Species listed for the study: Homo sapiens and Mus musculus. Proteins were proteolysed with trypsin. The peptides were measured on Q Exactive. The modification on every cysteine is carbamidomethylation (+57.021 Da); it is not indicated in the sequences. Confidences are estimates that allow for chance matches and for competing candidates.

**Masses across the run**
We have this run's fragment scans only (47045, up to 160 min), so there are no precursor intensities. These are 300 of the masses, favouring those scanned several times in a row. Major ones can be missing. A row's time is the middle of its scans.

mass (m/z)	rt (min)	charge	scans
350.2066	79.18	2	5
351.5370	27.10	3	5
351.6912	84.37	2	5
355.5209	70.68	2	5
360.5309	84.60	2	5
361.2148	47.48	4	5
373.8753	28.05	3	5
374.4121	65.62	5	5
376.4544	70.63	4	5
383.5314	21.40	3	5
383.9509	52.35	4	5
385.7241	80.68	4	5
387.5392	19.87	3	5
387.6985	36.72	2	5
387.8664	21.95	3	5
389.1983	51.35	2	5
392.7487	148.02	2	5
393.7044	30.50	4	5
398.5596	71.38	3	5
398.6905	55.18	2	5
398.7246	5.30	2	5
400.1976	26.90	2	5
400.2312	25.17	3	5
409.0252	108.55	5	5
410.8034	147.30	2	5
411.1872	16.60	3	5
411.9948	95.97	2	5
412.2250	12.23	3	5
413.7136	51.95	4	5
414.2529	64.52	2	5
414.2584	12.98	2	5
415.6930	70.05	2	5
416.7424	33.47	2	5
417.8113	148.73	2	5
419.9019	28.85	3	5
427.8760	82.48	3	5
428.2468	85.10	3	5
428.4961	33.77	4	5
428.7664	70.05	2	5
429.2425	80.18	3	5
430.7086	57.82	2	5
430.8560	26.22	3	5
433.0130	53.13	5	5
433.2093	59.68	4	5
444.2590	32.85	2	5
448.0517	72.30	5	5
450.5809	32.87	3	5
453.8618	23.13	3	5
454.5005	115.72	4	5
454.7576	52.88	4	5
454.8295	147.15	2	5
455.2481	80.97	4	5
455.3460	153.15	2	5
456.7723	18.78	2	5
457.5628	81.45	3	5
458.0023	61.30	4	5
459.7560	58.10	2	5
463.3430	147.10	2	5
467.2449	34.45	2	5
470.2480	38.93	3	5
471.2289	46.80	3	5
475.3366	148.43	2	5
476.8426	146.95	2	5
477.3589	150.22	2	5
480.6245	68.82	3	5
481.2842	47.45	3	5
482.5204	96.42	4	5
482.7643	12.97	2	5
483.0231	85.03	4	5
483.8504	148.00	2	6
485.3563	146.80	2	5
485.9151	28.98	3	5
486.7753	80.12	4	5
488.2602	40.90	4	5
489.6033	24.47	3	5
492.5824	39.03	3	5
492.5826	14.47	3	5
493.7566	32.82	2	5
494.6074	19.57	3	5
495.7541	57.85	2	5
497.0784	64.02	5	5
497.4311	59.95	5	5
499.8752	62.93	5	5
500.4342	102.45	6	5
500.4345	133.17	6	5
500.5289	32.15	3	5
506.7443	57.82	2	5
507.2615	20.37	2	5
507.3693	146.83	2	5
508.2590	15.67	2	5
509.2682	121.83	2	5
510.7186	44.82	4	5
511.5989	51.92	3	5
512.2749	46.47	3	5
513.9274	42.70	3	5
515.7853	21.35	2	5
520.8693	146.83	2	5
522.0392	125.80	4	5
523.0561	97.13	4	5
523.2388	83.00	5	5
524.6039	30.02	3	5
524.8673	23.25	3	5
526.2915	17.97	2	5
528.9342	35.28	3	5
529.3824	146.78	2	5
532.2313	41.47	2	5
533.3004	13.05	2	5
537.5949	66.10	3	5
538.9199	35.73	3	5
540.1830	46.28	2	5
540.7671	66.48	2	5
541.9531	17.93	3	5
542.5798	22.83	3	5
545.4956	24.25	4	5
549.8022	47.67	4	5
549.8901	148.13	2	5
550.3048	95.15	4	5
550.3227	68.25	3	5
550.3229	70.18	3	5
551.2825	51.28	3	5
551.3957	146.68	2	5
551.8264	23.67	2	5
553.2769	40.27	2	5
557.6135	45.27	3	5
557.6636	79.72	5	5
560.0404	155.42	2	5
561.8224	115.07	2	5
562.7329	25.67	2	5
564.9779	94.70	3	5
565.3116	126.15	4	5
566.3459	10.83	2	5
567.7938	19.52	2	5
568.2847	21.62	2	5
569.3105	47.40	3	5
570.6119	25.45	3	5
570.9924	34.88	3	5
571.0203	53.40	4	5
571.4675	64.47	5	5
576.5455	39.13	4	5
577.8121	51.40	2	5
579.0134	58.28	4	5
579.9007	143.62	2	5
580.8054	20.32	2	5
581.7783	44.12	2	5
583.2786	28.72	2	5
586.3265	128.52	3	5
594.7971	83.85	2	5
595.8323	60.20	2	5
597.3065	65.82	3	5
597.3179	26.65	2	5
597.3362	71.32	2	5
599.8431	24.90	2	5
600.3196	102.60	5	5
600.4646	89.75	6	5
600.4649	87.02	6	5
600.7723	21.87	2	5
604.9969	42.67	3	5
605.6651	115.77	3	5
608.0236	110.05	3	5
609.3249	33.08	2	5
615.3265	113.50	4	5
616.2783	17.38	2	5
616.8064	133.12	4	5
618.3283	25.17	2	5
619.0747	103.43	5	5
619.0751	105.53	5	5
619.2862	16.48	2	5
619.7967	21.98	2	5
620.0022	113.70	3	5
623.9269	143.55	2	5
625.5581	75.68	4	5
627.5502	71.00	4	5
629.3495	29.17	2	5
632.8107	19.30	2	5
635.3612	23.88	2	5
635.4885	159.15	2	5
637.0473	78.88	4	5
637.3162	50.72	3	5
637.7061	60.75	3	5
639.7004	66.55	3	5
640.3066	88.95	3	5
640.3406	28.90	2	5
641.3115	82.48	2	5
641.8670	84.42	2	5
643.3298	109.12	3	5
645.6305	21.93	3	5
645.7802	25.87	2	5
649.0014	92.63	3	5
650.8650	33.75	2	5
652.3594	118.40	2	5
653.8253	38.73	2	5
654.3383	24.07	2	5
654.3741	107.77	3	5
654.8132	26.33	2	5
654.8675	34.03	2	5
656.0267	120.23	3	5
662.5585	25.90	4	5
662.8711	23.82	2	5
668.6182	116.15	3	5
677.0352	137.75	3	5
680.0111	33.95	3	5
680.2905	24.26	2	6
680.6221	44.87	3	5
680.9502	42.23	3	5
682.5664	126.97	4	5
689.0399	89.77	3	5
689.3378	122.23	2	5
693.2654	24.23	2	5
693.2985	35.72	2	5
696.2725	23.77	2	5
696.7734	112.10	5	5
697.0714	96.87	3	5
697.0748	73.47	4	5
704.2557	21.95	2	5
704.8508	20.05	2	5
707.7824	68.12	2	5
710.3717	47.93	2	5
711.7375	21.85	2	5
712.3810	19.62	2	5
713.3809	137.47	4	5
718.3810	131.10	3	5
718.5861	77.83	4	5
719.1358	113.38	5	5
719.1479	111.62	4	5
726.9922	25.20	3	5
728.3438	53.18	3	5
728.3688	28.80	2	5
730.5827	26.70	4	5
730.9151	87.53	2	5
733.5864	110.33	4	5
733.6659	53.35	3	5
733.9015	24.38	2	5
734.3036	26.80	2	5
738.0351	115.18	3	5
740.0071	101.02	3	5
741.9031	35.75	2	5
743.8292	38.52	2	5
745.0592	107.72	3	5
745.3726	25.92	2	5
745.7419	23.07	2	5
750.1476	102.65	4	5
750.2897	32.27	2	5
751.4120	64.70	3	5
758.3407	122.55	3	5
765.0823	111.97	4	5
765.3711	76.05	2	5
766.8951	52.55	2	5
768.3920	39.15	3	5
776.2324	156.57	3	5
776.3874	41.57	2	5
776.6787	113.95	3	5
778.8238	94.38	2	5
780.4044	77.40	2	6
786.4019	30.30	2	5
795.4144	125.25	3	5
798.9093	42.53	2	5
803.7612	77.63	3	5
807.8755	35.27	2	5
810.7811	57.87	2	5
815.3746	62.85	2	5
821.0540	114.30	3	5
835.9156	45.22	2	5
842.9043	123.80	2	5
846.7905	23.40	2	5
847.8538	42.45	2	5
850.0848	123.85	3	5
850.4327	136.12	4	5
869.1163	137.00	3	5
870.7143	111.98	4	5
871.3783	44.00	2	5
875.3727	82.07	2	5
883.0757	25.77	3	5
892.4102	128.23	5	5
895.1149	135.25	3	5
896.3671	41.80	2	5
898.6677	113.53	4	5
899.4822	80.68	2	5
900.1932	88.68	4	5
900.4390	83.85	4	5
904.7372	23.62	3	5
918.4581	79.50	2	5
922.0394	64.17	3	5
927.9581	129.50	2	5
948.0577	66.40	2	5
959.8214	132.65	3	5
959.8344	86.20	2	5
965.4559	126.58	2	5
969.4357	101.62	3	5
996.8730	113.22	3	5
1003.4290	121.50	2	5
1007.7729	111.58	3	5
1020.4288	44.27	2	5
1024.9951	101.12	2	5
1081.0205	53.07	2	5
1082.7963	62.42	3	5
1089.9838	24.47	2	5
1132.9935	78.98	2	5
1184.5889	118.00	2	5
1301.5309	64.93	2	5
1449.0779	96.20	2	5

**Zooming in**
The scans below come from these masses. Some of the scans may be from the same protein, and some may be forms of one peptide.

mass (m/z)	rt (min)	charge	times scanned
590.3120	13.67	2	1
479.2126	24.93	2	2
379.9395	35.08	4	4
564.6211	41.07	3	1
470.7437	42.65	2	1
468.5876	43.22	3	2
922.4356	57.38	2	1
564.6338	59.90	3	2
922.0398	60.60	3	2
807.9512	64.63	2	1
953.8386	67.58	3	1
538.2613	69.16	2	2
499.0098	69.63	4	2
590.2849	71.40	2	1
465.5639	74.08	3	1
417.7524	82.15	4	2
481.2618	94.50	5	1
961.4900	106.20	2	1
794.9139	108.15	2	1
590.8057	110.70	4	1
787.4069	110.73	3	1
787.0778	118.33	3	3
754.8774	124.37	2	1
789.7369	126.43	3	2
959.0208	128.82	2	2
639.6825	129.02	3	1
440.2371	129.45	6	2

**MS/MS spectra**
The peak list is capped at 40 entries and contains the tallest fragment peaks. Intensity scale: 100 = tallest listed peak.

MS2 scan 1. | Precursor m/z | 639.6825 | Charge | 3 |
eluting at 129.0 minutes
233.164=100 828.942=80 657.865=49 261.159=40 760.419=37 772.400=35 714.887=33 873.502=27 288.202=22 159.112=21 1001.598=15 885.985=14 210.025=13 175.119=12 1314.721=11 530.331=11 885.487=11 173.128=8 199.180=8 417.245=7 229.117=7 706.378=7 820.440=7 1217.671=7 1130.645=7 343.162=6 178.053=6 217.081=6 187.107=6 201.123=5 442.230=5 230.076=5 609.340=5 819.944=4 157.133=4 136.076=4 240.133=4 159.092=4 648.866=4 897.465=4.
Assignment: FLIDNPSEKITEIELR
Assignment confidence: firm, 99%
From: Cleavage and polyadenylation specificity factor subunit 2 (CPSF2, Q9P2I0)
Peaks accounted for:
175.119	y1 +R
288.202	y2 +L
417.245	y3 +E
530.331	y4 +I
760.419	y6 +TE
873.502	y7 +I
1001.598	y8 +K
1130.645	y9 +E
1217.671	y10 +S
609.340	y10²⁺
1314.721	y11 +P
657.865	y11²⁺
714.887	y12²⁺ +N
772.400	y13²⁺ +D
828.942	y14²⁺ +I
885.487	y15²⁺ +L
261.159	b2 +FL
648.866	y11-H2O²⁺
706.378	y12-NH3²⁺
819.944	y14-H2O²⁺
233.164	a2
201.123	int(ID-CO)
217.081	int(SE)
229.117	int(ID)
230.076	int(DN)
343.162	int(IDN)
442.230	int(PSEK)
820.440	y14-H2O²⁺ 13C
885.985	y15²⁺ 13C

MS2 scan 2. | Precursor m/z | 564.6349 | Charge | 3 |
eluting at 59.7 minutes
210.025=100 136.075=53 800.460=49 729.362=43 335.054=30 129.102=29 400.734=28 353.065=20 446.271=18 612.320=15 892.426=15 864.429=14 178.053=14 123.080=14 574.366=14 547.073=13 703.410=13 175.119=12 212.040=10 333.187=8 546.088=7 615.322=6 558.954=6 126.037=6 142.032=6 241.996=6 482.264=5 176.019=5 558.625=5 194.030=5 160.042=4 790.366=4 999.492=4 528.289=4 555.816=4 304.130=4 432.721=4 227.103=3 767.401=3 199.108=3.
Assignment: SRNIGSNYPEKLSAR
Assignment confidence: firm, 99%
From: E3 ubiquitin-protein ligase RBBP6 (RBBP6, Q7Z6E9)
Peaks accounted for:
175.119	y1 +R
333.187	y3 +SA
446.271	y4 +L
574.366	y5 +K
703.410	y6 +E
800.460	y7 +P
400.734	y7²⁺
482.264	y8²⁺ +Y
528.289	b5
615.322	b6 +S
729.362	b7 +N
892.426	b8 +Y
864.429	a8
558.625	prec-H2O³⁺
558.954	prec-NH3³⁺
199.108	int(PE-CO)
227.103	int(PE)
136.075	Y immonium

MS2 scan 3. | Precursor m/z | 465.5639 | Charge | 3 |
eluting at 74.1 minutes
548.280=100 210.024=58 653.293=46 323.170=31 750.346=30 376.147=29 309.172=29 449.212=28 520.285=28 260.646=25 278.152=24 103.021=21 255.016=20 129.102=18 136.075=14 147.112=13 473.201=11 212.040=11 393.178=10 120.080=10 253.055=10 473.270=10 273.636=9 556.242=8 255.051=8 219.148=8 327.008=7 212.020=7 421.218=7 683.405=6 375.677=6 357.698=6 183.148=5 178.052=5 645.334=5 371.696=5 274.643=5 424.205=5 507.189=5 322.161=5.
Assignment: YREVPPPYDMK
Assignment confidence: firm, 99%
From: E3 ubiquitin-protein ligase RBBP6 (RBBP6, Q7Z6E9)
Peaks accounted for:
147.112	y1 +K
278.152	y2 +M
393.178	y3 +D
556.242	y4 +Y
653.293	y5 +P
750.346	y6 +P
375.677	y6²⁺
424.205	y7²⁺ +P
449.212	b3 +YRE
548.280	b4 +V
274.643	b4²⁺
645.334	b5 +P
323.170	b5²⁺
371.696	b6²⁺ +P
129.102	y1-H2O
421.218	a3
520.285	a4
376.147	int(PYD)
473.201	int(PPYD)
507.189	int(PYDM)
136.075	Y immonium

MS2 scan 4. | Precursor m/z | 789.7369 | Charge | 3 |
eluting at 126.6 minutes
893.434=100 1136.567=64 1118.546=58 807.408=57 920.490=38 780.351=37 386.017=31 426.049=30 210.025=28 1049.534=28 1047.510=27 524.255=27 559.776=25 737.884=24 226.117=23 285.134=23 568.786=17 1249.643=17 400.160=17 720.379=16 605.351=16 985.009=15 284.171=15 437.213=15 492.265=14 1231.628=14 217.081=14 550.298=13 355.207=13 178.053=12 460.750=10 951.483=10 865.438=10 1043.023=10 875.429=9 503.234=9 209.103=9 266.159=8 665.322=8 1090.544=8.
Assignment: AVEHLDDLPGALSELSDLHAHK
Assignment confidence: firm, 99%
From: Hemoglobin subunit alpha (HBA, P01966, Bos taurus) (or a close relative), a common contaminant
Peaks accounted for:
284.171	y2 +HK
355.207	y3 +A
492.265	y4 +H
605.351	y5 +L
720.379	y6 +D
807.408	y7 +S
920.490	y8 +L
460.750	y8²⁺
1049.534	y9 +E
1136.567	y10 +S
568.786	y10²⁺
1249.643	y11 +L
737.884	y14²⁺ +PGA
437.213	b4
550.298	b5 +L
665.322	b6 +D
780.351	b7 +D
893.434	b8 +L
1047.510	b10 +PG
524.255	b10²⁺
1118.546	b11 +A
559.776	b11²⁺
1231.628	b12 +L
266.159	y2-H2O
875.429	b8-H2O
865.438	a8
1090.544	a11
209.103	int(HA)
217.081	int(SE)
226.117	int(PGA)

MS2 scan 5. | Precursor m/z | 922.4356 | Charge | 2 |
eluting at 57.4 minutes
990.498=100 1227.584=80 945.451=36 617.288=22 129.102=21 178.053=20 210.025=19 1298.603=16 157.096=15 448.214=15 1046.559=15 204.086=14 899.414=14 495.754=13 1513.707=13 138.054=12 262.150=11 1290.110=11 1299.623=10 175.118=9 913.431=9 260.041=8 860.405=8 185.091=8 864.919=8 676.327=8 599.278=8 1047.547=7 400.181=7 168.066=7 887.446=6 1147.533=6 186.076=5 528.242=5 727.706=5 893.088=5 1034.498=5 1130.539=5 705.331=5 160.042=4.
Assignment: DSKSQAPGQPGASQWGSR
Assignment confidence: good, 90%
From: DAZ-associated protein 1 (DAZAP1, Q96EP5)
Peaks accounted for:
175.118	y1 +R
262.150	y2 +S
945.451	y9
1130.539	y11 +GQ
1227.584	y12 +P
1513.707	y15 +SQA
864.919	y17²⁺ +SK
617.288	b6
899.414	b9 +PGQ
705.331	y14-NH3²⁺
400.181	b4-H2O
528.242	b5-H2O
599.278	b6-H2O
913.431	prec-H2O²⁺

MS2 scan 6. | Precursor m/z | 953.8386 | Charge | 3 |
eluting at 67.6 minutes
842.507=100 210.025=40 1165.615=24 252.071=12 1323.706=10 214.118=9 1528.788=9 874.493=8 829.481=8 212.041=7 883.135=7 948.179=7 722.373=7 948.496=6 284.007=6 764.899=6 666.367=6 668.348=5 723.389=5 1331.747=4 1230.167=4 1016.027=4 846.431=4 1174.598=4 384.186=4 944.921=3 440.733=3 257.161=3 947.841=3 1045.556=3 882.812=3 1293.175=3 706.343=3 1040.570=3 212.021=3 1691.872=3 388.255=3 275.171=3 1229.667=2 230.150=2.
Assignment: NVSTKPSNIVKYPEKESEPSEKIQK
Assignment confidence: good, 90%
From: E3 ubiquitin-protein ligase RBBP6 (RBBP6, Q7Z6E9)
Peaks accounted for:
275.171	y2 +QK
388.255	y3 +I
829.481	y7
1045.556	y9 +SE
1174.598	y10 +E
1528.788	y13 +PEK
764.899	y13²⁺
1691.872	y14 +Y
846.431	y14²⁺
1165.615	y20²⁺
1229.667	y21²⁺ +K
1323.706	y23²⁺ +ST
882.812	y23³⁺
214.118	b2 +NV
1040.570	b10
1331.747	b12 +KY
666.367	b12²⁺
1016.027	b18²⁺
1293.175	b23²⁺
257.161	y2-H2O
384.186	b4-H2O
947.841	prec-H2O³⁺
948.179	prec-NH3³⁺
1230.167	y21²⁺ 13C

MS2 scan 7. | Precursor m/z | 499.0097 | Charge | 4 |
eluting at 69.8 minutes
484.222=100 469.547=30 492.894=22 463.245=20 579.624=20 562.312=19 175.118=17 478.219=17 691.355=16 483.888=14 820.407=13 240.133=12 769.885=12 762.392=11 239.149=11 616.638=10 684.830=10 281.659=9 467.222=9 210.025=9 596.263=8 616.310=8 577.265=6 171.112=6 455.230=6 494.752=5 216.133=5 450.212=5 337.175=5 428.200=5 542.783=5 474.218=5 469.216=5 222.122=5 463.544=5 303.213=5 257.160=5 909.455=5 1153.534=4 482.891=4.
Assignment: KQPTGLSKEDFAEVCKR
Assignment confidence: firm, 99%
From: Multiple myeloma tumor-associated protein 2 (MMTAG2, Q9BU76)
Peaks accounted for:
175.118	y1 +R
303.213	y2 +K
463.245	y3 +C
562.312	y4 +V
281.659	y4²⁺
691.355	y5 +E
762.392	y6 +A
909.455	y7 +F
455.230	y7²⁺
1153.534	y9 +ED
577.265	y9²⁺
684.830	y11²⁺ +SK
769.885	y13²⁺ +GL
820.407	y14²⁺ +T
579.624	y15³⁺ +P
257.160	b2 +KQ
542.783	b10²⁺
616.310	b11²⁺ +F
337.175	y5-H2O²⁺
239.149	b2-H2O
240.133	b2-NH3
494.752	prec-NH3⁴⁺
171.112	int(GL)
216.133	int(SK)

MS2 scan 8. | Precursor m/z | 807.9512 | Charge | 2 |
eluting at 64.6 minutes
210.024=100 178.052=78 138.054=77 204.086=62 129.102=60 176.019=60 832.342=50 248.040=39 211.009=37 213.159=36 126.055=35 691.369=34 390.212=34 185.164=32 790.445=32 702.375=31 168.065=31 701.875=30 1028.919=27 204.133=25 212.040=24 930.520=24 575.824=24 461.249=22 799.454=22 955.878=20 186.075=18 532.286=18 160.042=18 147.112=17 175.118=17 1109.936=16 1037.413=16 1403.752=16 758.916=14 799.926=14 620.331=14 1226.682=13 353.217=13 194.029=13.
Assignment: VLSAADKGNVKAAWGK
Assignment confidence: good, 90%
From: Hemoglobin subunit alpha (HBA, P01966, Bos taurus) (or a close relative), a common contaminant
Peaks accounted for:
147.112	y1 +K
204.133	y2 +G
390.212	y3 +W
461.249	y4 +A
532.286	y5 +A
930.520	y9
701.875	y14²⁺
213.159	b2 +VL
129.102	y1-H2O
353.217	b4-H2O
185.164	a2
702.375	y14²⁺ 13C

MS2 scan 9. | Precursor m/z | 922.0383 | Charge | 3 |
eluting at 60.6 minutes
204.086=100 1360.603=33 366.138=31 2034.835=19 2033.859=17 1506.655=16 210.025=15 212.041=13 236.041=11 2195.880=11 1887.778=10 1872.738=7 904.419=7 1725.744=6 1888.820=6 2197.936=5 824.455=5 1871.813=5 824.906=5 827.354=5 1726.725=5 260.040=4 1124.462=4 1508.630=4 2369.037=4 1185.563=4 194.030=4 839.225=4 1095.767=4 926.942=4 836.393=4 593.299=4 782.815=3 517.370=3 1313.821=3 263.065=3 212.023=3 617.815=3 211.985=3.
Assignment: no peptide assigned

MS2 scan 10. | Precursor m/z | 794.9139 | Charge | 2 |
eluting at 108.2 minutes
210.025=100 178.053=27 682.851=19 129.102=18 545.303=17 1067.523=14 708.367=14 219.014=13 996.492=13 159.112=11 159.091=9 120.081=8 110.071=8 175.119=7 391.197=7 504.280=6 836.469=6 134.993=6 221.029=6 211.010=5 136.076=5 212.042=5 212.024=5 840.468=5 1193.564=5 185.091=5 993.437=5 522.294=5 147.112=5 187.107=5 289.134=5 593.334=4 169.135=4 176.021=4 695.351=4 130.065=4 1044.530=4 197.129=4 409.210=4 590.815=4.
Assignment: [-17.0265]-QLPSLACKYPVSSR
Assignment confidence: firm, 99%
From: Lamina-associated polypeptide 2, isoform alpha (TMPO, P42166)
Peaks accounted for:
175.119	y1 +R
545.303	y5
708.367	y6 +Y
836.469	y7 +K
996.492	y8 +C
1067.523	y9 +A
590.815	y10²⁺ +L
682.851	y12²⁺ +PS
409.210	b4
522.294	b5 +L
593.334	b6 +A
1044.530	b9 +CKY
391.197	b4-H2O
504.280	b5-H2O
197.129	a2
136.076	Y immonium

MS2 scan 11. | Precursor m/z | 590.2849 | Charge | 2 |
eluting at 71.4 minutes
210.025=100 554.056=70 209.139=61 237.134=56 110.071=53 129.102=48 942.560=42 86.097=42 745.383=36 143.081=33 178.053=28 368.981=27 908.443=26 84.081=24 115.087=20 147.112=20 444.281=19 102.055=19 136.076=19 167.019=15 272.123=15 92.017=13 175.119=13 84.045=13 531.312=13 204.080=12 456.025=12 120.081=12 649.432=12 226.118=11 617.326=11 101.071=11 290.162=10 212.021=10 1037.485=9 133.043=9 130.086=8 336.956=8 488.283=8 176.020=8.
Assignment: AAEYGAEALER
Assignment confidence: firm, 99%
From: Hemoglobin subunit alpha (HBA, P01966, Bos taurus) (or a close relative), a common contaminant
Peaks accounted for:
175.119	y1 +R
488.283	y4 +ALE
617.326	y5 +E
745.383	y7 +GA
908.443	y8 +Y
1037.485	y9 +E
143.081	b2 +AA
272.123	b3 +E
115.087	a2
84.045	E-H2O immonium
86.097	L/I immonium
102.055	E immonium
136.076	Y immonium

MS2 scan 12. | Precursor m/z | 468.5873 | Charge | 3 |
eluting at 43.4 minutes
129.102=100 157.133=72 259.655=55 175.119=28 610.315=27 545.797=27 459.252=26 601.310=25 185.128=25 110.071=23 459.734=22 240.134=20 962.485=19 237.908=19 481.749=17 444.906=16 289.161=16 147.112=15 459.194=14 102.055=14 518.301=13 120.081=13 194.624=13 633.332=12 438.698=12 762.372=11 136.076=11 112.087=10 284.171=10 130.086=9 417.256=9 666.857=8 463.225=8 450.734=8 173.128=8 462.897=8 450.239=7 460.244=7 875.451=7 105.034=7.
Assignment: ALEKSSPGMATRR
Assignment confidence: firm, 99%
From: Ankyrin repeat domain 60 (Ankrd60, A2AMD2, Mus musculus)
Peaks accounted for:
175.119	y1 +R
875.451	y8
962.485	y9 +S
481.749	y9²⁺
545.797	y10²⁺ +K
610.315	y11²⁺ +E
666.857	y12²⁺ +L
444.906	y12³⁺
185.128	b2 +AL
601.310	y11-H2O²⁺
157.133	a2
102.055	E immonium
112.087	R-NH3 immonium

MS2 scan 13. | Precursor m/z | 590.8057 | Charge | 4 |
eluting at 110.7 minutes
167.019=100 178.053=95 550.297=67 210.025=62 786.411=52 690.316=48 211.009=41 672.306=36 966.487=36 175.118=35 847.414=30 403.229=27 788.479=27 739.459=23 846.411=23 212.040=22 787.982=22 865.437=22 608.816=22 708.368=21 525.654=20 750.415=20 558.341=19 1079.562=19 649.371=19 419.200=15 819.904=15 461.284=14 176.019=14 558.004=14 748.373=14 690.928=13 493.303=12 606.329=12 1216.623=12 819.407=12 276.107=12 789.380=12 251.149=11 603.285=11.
Assignment: FRDPSSVGVAQHLTN[+0.9840]TVFIDR
Assignment confidence: firm, 99%
From: Isoform 2 of Splicing regulatory glutamine/lysine-rich protein 1 (SREK1, Q8WXA9-2) (or a close relative)
Peaks accounted for:
175.118	y1 +R
403.229	y3 +ID
550.297	y4 +F
649.371	y5 +V
750.415	y6 +T
865.437	y7 +N[+0.9840]
966.487	y8 +T
1079.562	y9 +L
1216.623	y10 +H
608.816	y10²⁺
708.368	y12²⁺ +AQ
786.411	y14²⁺ +GV
419.200	b3 +FRD
603.285	b5 +PS
690.316	b6 +S
789.380	b7 +V
846.411	b8 +G
748.373	b14²⁺
672.306	b6-H2O
847.414	b16-H2O²⁺
251.149	int(HL)

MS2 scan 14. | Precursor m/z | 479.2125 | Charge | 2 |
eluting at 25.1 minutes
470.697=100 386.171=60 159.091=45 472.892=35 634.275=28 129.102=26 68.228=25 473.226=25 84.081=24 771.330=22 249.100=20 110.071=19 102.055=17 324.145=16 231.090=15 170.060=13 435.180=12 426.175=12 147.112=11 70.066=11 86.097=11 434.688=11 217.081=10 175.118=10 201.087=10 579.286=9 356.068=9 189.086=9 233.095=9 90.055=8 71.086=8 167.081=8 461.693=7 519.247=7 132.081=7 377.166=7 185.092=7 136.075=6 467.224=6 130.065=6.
Assignment: WHDRGSEA
Assignment confidence: tentative, 60%
Other candidates: another sequence or form (tentative, 40%)
From: Multiple myeloma tumor-associated protein 2 (MMTAG2, Q9BU76), if the peptide is right
Peaks accounted for:
90.055	y1 +A
519.247	y5
634.275	y6 +D
771.330	y7 +H
386.171	y7²⁺
324.145	b2 +WH
434.688	b7²⁺
201.087	y2-H2O
377.166	y7-H2O²⁺
426.175	b7-NH3²⁺
470.697	prec-NH3²⁺
189.086	int(SE-CO)
217.081	int(SE)
102.055	E immonium
110.071	H immonium
159.091	W immonium

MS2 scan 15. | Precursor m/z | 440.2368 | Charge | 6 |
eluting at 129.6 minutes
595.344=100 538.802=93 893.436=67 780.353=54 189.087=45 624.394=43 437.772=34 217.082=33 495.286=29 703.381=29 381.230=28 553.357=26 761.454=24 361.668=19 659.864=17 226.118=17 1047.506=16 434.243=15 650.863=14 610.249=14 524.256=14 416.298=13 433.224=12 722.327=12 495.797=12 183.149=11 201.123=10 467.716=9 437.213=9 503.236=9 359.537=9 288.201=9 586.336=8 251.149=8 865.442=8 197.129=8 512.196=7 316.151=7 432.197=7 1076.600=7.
Relative to scan 4, the neutral mass is about 269.19 Da heavier. Shared peaks include scan 4's b4, b7, b8, b10 and b10²⁺. Shifted by that mass, divided by the ion's charge: that scan's y2 to 553.357 (y4 here), y3 to 624.394 (y5 here), y4 to 761.454 (y6 here), y7 to 1076.600 (y9 here), y8²⁺ to 595.344 (y10²⁺ here).
Assignment: AVEHLDDLPGALSELSDLHAHKLR
Assignment confidence: firm, 99%
From: Hemoglobin subunit alpha (HBA, P01966, Bos taurus) (or a close relative), a common contaminant
Peaks accounted for:
288.201	y2 +LR
416.298	y3 +K
553.357	y4 +H
624.394	y5 +A
761.454	y6 +H
381.230	y6²⁺
437.772	y7²⁺ +L
495.286	y8²⁺ +D
1076.600	y9 +S
538.802	y9²⁺
359.537	y9³⁺
595.344	y10²⁺ +L
659.864	y11²⁺ +E
703.381	y12²⁺ +S
437.213	b4
780.353	b7 +LDD
893.436	b8 +L
1047.506	b10 +PG
524.256	b10²⁺
586.336	y10-H2O²⁺
650.863	y11-H2O²⁺
865.442	a8
189.087	int(SE-CO)
201.123	int(LS)
217.082	int(SE)
226.118	int(PGA)
251.149	int(HL)
316.151	int(LSD)

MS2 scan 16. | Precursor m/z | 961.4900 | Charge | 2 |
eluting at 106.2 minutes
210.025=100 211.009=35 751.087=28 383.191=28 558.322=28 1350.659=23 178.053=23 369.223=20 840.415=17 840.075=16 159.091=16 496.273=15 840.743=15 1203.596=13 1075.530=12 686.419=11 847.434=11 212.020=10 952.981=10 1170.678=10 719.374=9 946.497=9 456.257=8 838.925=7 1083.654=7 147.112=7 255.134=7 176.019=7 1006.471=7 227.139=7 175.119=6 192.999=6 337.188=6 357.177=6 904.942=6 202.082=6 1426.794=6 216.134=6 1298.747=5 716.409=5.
Assignment: IDQSKFQETEFLSPPR
Assignment confidence: firm, 99%
From: Lamina-associated polypeptide 2, isoform alpha (TMPO, P42166)
Peaks accounted for:
175.119	y1 +R
369.223	y3 +PP
456.257	y4 +S
716.409	y6 +FL
946.497	y8 +TE
1075.530	y9 +E
1203.596	y10 +Q
1350.659	y11 +F
904.942	y15²⁺
357.177	b3 +IDQ
719.374	b6 +SKF
847.434	b7 +Q
838.925	y14-NH3²⁺
952.981	prec-NH3²⁺

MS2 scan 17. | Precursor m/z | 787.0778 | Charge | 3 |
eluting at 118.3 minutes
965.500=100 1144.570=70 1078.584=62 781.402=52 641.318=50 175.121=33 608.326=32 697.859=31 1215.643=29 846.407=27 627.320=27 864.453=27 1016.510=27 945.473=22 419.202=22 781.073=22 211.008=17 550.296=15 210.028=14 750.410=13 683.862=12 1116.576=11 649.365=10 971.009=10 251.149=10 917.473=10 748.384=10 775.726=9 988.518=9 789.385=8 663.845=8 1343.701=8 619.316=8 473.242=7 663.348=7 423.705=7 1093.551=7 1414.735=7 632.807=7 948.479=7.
Compared with scan 13, the neutral mass is about 0.98 Da lighter. Recurring here: scan 13's b3, b7, b8, b14²⁺, y4, y5 and y6. Moved by the same mass, divided by the ion's charge: that scan's y7 to 864.453, y8 to 965.500, y9 to 1078.584, y10 to 1215.643, y10²⁺ to 608.326.
Assignment: FRDPSSVGVAQHLTNTVFIDR
Assignment confidence: firm, 99%
From: Isoform 2 of Splicing regulatory glutamine/lysine-rich protein 1 (SREK1, Q8WXA9-2) (or a close relative)
Peaks accounted for:
550.296	y4
649.365	y5 +V
750.410	y6 +T
864.453	y7 +N
965.500	y8 +T
1078.584	y9 +L
1215.643	y10 +H
608.326	y10²⁺
1343.701	y11 +Q
1414.735	y12 +A
971.009	y18²⁺
419.202	b3 +FRD
789.385	b7
846.407	b8 +G
423.705	b8²⁺
945.473	b9 +V
473.242	b9²⁺
1016.510	b10 +A
1144.570	b11 +Q
641.318	b12²⁺ +H
697.859	b13²⁺ +L
748.384	b14²⁺ +T
948.479	y8-NH3
663.348	y11-H2O²⁺
663.845	y11-NH3²⁺
632.807	b12-NH3²⁺
917.473	a9
988.518	a10
1116.576	a11
781.073	prec-H2O³⁺
781.402	prec-NH3³⁺
251.149	int(HL)

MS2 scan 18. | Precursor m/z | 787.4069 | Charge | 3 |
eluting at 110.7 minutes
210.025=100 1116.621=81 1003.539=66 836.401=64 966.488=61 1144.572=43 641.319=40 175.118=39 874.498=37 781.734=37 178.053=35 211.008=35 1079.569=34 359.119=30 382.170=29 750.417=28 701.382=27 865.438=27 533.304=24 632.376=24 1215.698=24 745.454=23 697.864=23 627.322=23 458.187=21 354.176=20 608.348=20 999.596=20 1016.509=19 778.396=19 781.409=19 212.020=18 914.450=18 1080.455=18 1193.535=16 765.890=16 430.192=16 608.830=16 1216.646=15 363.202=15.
Same neutral mass as scan 13, at another charge and at about the same time. The peaks in common include scan 13's y1, y6, y7, y8 and y9.
Assignment: FRDPSSVGVAQHLTN[+0.9840]TVFIDR
Assignment confidence: good, 90%
From: Isoform 2 of Splicing regulatory glutamine/lysine-rich protein 1 (SREK1, Q8WXA9-2) (or a close relative)
Peaks accounted for:
175.118	y1 +R
750.417	y6
865.438	y7 +N[+0.9840]
966.488	y8 +T
1079.569	y9 +L
1016.509	b10
1144.572	b11 +Q
641.319	b12²⁺ +H
697.864	b13²⁺ +L
781.409	prec-H2O³⁺
781.734	prec-NH3³⁺

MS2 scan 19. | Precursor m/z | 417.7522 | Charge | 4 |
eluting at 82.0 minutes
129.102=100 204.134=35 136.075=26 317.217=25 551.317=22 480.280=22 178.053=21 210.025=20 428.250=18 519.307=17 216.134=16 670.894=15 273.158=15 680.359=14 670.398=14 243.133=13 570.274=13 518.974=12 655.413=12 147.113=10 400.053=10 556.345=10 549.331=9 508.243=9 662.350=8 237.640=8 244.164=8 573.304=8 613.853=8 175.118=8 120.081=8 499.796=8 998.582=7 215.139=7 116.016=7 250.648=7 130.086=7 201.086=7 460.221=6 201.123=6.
Assignment: ISKLEVTEIVKPSPK
Assignment confidence: firm, 99%
From: E3 ubiquitin-protein ligase RBBP6 (RBBP6, Q7Z6E9)
Peaks accounted for:
147.113	y1 +K
244.164	y2 +P
428.250	y4 +PS
556.345	y5 +K
655.413	y6 +V
998.582	y9 +TEI
499.796	y9²⁺
549.331	y10²⁺ +V
613.853	y11²⁺ +E
670.398	y12²⁺ +L
518.974	y14³⁺ +SK
201.123	b2 +IS
129.102	y1-H2O
130.086	y1-NH3
519.307	y14³⁺ 13C
670.894	y12²⁺ 13C
Probably co-isolated: MKEIAEAYLGK, charge 3, m/z 418.22; its peaks: y2 204.134, y3 317.217, y4 480.280, y5 551.317, b5 573.304, y6 680.359

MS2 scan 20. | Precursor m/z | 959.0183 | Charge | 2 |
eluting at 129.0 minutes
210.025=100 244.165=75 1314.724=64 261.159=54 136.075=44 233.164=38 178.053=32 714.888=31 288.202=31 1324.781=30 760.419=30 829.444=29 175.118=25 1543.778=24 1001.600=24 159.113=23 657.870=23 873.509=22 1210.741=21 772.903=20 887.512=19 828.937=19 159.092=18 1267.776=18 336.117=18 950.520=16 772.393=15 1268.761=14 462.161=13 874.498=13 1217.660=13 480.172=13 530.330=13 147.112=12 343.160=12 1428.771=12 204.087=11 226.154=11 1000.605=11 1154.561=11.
The same neutral mass as scan 1, in a different charge state and at about the same time. Shared peaks include scan 1's y7, y8, y10, y11, y11²⁺, y12²⁺, y13²⁺ and y14²⁺.
Assignment: FLIDNPSEKITEIELR
Assignment confidence: firm, 99%
From: Cleavage and polyadenylation specificity factor subunit 2 (CPSF2, Q9P2I0)
Peaks accounted for:
175.118	y1 +R
288.202	y2 +L
530.330	y4 +IE
760.419	y6 +TE
873.509	y7 +I
1001.600	y8 +K
1217.660	y10 +SE
1314.724	y11 +P
657.870	y11²⁺
1428.771	y12 +N
714.888	y12²⁺
1543.778	y13 +D
772.393	y13²⁺
828.937	y14²⁺ +I
261.159	b2 +FL
233.164	a2
950.520	prec-NH3²⁺
343.160	int(IDN)
829.444	y14²⁺ 13C
Probably co-isolated: GSYGDLGGPIITTQVTIPK, charge 2, m/z 959.02; its peaks: y1 147.112, y2 244.165, b5 480.172, y8 887.512, y9 1000.605, y11 1210.741, y13 1324.781

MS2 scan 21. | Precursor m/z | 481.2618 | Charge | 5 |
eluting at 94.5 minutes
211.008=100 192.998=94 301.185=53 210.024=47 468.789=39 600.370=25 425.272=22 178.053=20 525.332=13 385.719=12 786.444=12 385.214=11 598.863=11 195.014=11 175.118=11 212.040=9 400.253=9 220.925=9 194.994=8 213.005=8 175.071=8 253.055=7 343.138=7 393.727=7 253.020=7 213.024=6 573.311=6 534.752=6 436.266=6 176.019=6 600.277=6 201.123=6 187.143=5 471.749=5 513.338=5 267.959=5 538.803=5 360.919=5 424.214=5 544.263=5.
Assignment: IDQSKFQETEFLSPPRKVPR
Assignment confidence: good, 90%
From: Lamina-associated polypeptide 2, isoform alpha (TMPO, P42166)
Peaks accounted for:
175.118	y1 +R
425.272	y7²⁺
468.789	y8²⁺ +S
525.332	y9²⁺ +L
598.863	y10²⁺ +F
424.214	b7²⁺
201.123	a2

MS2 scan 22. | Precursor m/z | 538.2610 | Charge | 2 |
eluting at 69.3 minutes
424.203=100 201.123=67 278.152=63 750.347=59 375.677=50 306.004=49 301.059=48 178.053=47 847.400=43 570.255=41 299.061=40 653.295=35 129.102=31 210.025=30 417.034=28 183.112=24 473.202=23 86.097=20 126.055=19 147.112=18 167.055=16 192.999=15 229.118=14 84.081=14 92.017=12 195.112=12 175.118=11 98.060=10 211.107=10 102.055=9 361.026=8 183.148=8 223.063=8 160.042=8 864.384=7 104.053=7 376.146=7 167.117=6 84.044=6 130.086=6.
Relative to scan 3, the neutral mass is about 319.16 Da lighter. Shared peaks include that scan's y1, y2, y5, y6, y6²⁺ and y7²⁺. Shifted by that mass: that scan's b4 to 229.118 (b2 here).
Assignment: EVPPPYDMK
Assignment confidence: firm, 99%
From: E3 ubiquitin-protein ligase RBBP6 (RBBP6, Q7Z6E9)
Peaks accounted for:
147.112	y1 +K
278.152	y2 +M
653.295	y5 +PYD
750.347	y6 +P
375.677	y6²⁺
847.400	y7 +P
424.203	y7²⁺
229.118	b2 +EV
129.102	y1-H2O
130.086	y1-NH3
211.107	b2-H2O
102.055	a1
201.123	a2
167.117	int(PP-CO)
195.112	int(PP)
473.202	int(PPYD)
570.255	int(PPPYD)
84.044	E-H2O immonium
84.081	K-NH3 immonium
104.053	M immonium

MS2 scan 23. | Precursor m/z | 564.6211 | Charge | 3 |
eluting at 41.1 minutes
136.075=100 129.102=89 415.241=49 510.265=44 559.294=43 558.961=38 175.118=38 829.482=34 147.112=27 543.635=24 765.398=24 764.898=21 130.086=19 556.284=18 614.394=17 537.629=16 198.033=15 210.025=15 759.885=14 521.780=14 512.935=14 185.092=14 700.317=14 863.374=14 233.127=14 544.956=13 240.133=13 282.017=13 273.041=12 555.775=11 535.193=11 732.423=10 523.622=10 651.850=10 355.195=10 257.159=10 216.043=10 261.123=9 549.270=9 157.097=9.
Assignment: YPEKESEPSEKIQK
Assignment confidence: good, 90%
From: E3 ubiquitin-protein ligase RBBP6 (RBBP6, Q7Z6E9)
Peaks accounted for:
147.112	y1 +K
732.423	y6
829.482	y7 +P
415.241	y7²⁺
651.850	y11²⁺
764.898	y13²⁺ +PE
510.265	y13³⁺
261.123	b2 +YP
863.374	b7
129.102	y1-H2O
130.086	y1-NH3
257.159	y2-H2O
233.127	a2
355.195	int(PEK)
700.317	int(PEKESE)
136.075	Y immonium
765.398	y13²⁺ 13C

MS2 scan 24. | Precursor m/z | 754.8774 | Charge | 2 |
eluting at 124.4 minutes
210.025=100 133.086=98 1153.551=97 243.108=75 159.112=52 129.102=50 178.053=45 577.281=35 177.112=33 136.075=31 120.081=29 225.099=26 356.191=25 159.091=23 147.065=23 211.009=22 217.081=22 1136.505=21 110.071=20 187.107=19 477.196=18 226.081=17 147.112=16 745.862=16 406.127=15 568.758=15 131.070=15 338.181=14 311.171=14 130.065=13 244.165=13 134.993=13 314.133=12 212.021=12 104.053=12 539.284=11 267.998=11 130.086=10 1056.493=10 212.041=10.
Assignment: QNIPGSELMSSFAK
Assignment confidence: good, 90%
From: Lamina-associated polypeptide 2, isoform alpha (TMPO, P42166)
Peaks accounted for:
147.112	y1 +K
539.284	y5
1056.493	y10
1153.551	y11 +P
577.281	y11²⁺
243.108	b2 +QN
356.191	b3 +I
129.102	y1-H2O
130.086	y1-NH3
225.099	b2-H2O
226.081	b2-NH3
338.181	b3-H2O
745.862	prec-H2O²⁺
104.053	M immonium
120.081	F immonium

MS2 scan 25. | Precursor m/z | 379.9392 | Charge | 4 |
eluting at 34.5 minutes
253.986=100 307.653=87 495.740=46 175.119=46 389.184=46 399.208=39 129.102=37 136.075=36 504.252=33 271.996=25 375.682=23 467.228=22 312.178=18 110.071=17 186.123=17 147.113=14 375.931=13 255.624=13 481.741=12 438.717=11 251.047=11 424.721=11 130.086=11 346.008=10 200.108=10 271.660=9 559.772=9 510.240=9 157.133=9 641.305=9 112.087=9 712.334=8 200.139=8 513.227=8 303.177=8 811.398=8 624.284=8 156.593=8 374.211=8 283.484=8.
Assignment: GRREDYVGGQSHR
Assignment confidence: firm, 99%
From: E3 ubiquitin-protein ligase RBBP6 (RBBP6, Q7Z6E9)
Peaks accounted for:
175.119	y1 +R
312.178	y2 +H
156.593	y2²⁺
399.208	y3 +S
200.108	y3²⁺
641.305	y6 +GGQ
307.653	b5²⁺
389.184	b6²⁺ +Y
438.717	b7²⁺ +V
467.228	b8²⁺ +G
495.740	b9²⁺ +G
559.772	b10²⁺ +Q
510.240	y4-NH3
255.624	y4-NH3²⁺
624.284	y6-NH3
375.682	prec-NH3⁴⁺
110.071	H immonium
112.087	R-NH3 immonium
136.075	Y immonium
375.931	prec-NH3⁴⁺ 13C

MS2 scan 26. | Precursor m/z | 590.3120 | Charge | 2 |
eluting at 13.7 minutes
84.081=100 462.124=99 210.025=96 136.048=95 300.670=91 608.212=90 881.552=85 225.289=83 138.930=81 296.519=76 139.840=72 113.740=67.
Assignment: DFESEKRLR
Assignment confidence: speculative, 30%
Other candidates: another sequence or form (fair, 70%)
From: Unconventional myosin-XVIIIa (MYO18A, Q92614), if the peptide is right
Peaks accounted for:
608.212	b5
84.081	K-NH3 immonium

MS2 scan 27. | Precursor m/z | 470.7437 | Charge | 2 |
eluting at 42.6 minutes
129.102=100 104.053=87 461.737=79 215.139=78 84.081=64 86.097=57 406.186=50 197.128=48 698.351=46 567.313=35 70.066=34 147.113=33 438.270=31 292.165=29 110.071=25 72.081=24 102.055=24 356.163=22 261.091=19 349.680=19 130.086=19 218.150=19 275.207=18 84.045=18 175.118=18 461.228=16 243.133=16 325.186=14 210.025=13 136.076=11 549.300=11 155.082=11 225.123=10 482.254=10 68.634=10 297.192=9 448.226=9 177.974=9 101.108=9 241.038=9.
Assignment: ELMEYKK
Assignment confidence: firm, 99%
From: E3 ubiquitin-protein ligase RBBP6 (RBBP6, Q7Z6E9)
Peaks accounted for:
147.113	y1 +K
275.207	y2 +K
438.270	y3 +Y
567.313	y4 +E
698.351	y5 +M
349.680	y5²⁺
243.133	b2 +EL
129.102	y1-H2O
130.086	y1-NH3
549.300	y4-H2O
225.123	b2-H2O
356.163	b3-H2O
102.055	a1
215.139	a2
461.737	prec-H2O²⁺
261.091	int(ME)
292.165	int(YK)
84.045	E-H2O immonium
84.081	K-NH3 immonium
86.097	L/I immonium
101.108	K immonium
104.053	M immonium
136.076	Y immonium

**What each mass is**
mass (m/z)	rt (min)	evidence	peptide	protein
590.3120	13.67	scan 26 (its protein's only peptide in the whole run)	DFESEKRLR (only a guess)	MYO18A, if the peptide is right (rests on one peptide)
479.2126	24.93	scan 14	WHDRGSEA (uncertain)	MMTAG2, if the peptide is right
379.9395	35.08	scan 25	GRREDYVGGQSHR	RBBP6
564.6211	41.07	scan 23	YPEKESEPSEKIQK	RBBP6
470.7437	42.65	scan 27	ELMEYKK	RBBP6
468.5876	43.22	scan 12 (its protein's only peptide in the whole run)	ALEKSSPGMATRR	Ankrd60 (rests on one peptide)
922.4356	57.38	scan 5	DSKSQAPGQPGASQWGSR	DAZAP1
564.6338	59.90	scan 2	SRNIGSNYPEKLSAR	RBBP6
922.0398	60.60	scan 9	unknown	-
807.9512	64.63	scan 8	VLSAADKGNVKAAWGK	HBA of Bos taurus (or a close relative), a contaminant
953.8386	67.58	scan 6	NVSTKPSNIVKYPEKESEPSEKIQK	RBBP6
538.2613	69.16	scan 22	EVPPPYDMK	RBBP6
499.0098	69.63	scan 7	KQPTGLSKEDFAEVCKR	MMTAG2
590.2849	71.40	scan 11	AAEYGAEALER	HBA of Bos taurus (or a close relative), a contaminant
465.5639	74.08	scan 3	YREVPPPYDMK	RBBP6
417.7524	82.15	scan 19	ISKLEVTEIVKPSPK	RBBP6
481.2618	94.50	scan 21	IDQSKFQETEFLSPPRKVPR	TMPO
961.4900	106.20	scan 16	IDQSKFQETEFLSPPR	TMPO
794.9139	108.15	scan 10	[-17.0265]-QLPSLACKYPVSSR	TMPO
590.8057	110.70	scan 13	FRDPSSVGVAQHLTN[+0.9840]TVFIDR	SREK1 (or a close relative)
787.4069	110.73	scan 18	FRDPSSVGVAQHLTN[+0.9840]TVFIDR	SREK1 (or a close relative)
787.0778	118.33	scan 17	FRDPSSVGVAQHLTNTVFIDR	SREK1 (or a close relative)
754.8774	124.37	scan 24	QNIPGSELMSSFAK	TMPO
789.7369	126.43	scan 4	AVEHLDDLPGALSELSDLHAHK	HBA of Bos taurus (or a close relative), a contaminant
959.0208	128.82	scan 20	FLIDNPSEKITEIELR	CPSF2
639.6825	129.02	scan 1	FLIDNPSEKITEIELR	CPSF2
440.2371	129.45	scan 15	AVEHLDDLPGALSELSDLHAHKLR	HBA of Bos taurus (or a close relative), a contaminant

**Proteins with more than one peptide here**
- Scans 2, 3, 6, 19, 22, 23, 25 and 27: 8 peptides of E3 ubiquitin-protein ligase RBBP6 (RBBP6, Q7Z6E9). These scans cover residues 668-674, 799-809, 878-905, 1167-1181 and 1351-1375 of its 1792 residues.
- Scans 4, 8, 11 and 15: 4 peptides of Hemoglobin subunit alpha (HBA, P01966, Bos taurus), a common contaminant. These scans cover residues 2-17, 22-32 and 70-93 of its 142 residues.
- Scans 10, 16, 21 and 24: 4 peptides of Lamina-associated polypeptide 2, isoform alpha (TMPO, P42166). These scans cover residues 412-431, 449-462 and 512-525 of its 694 residues.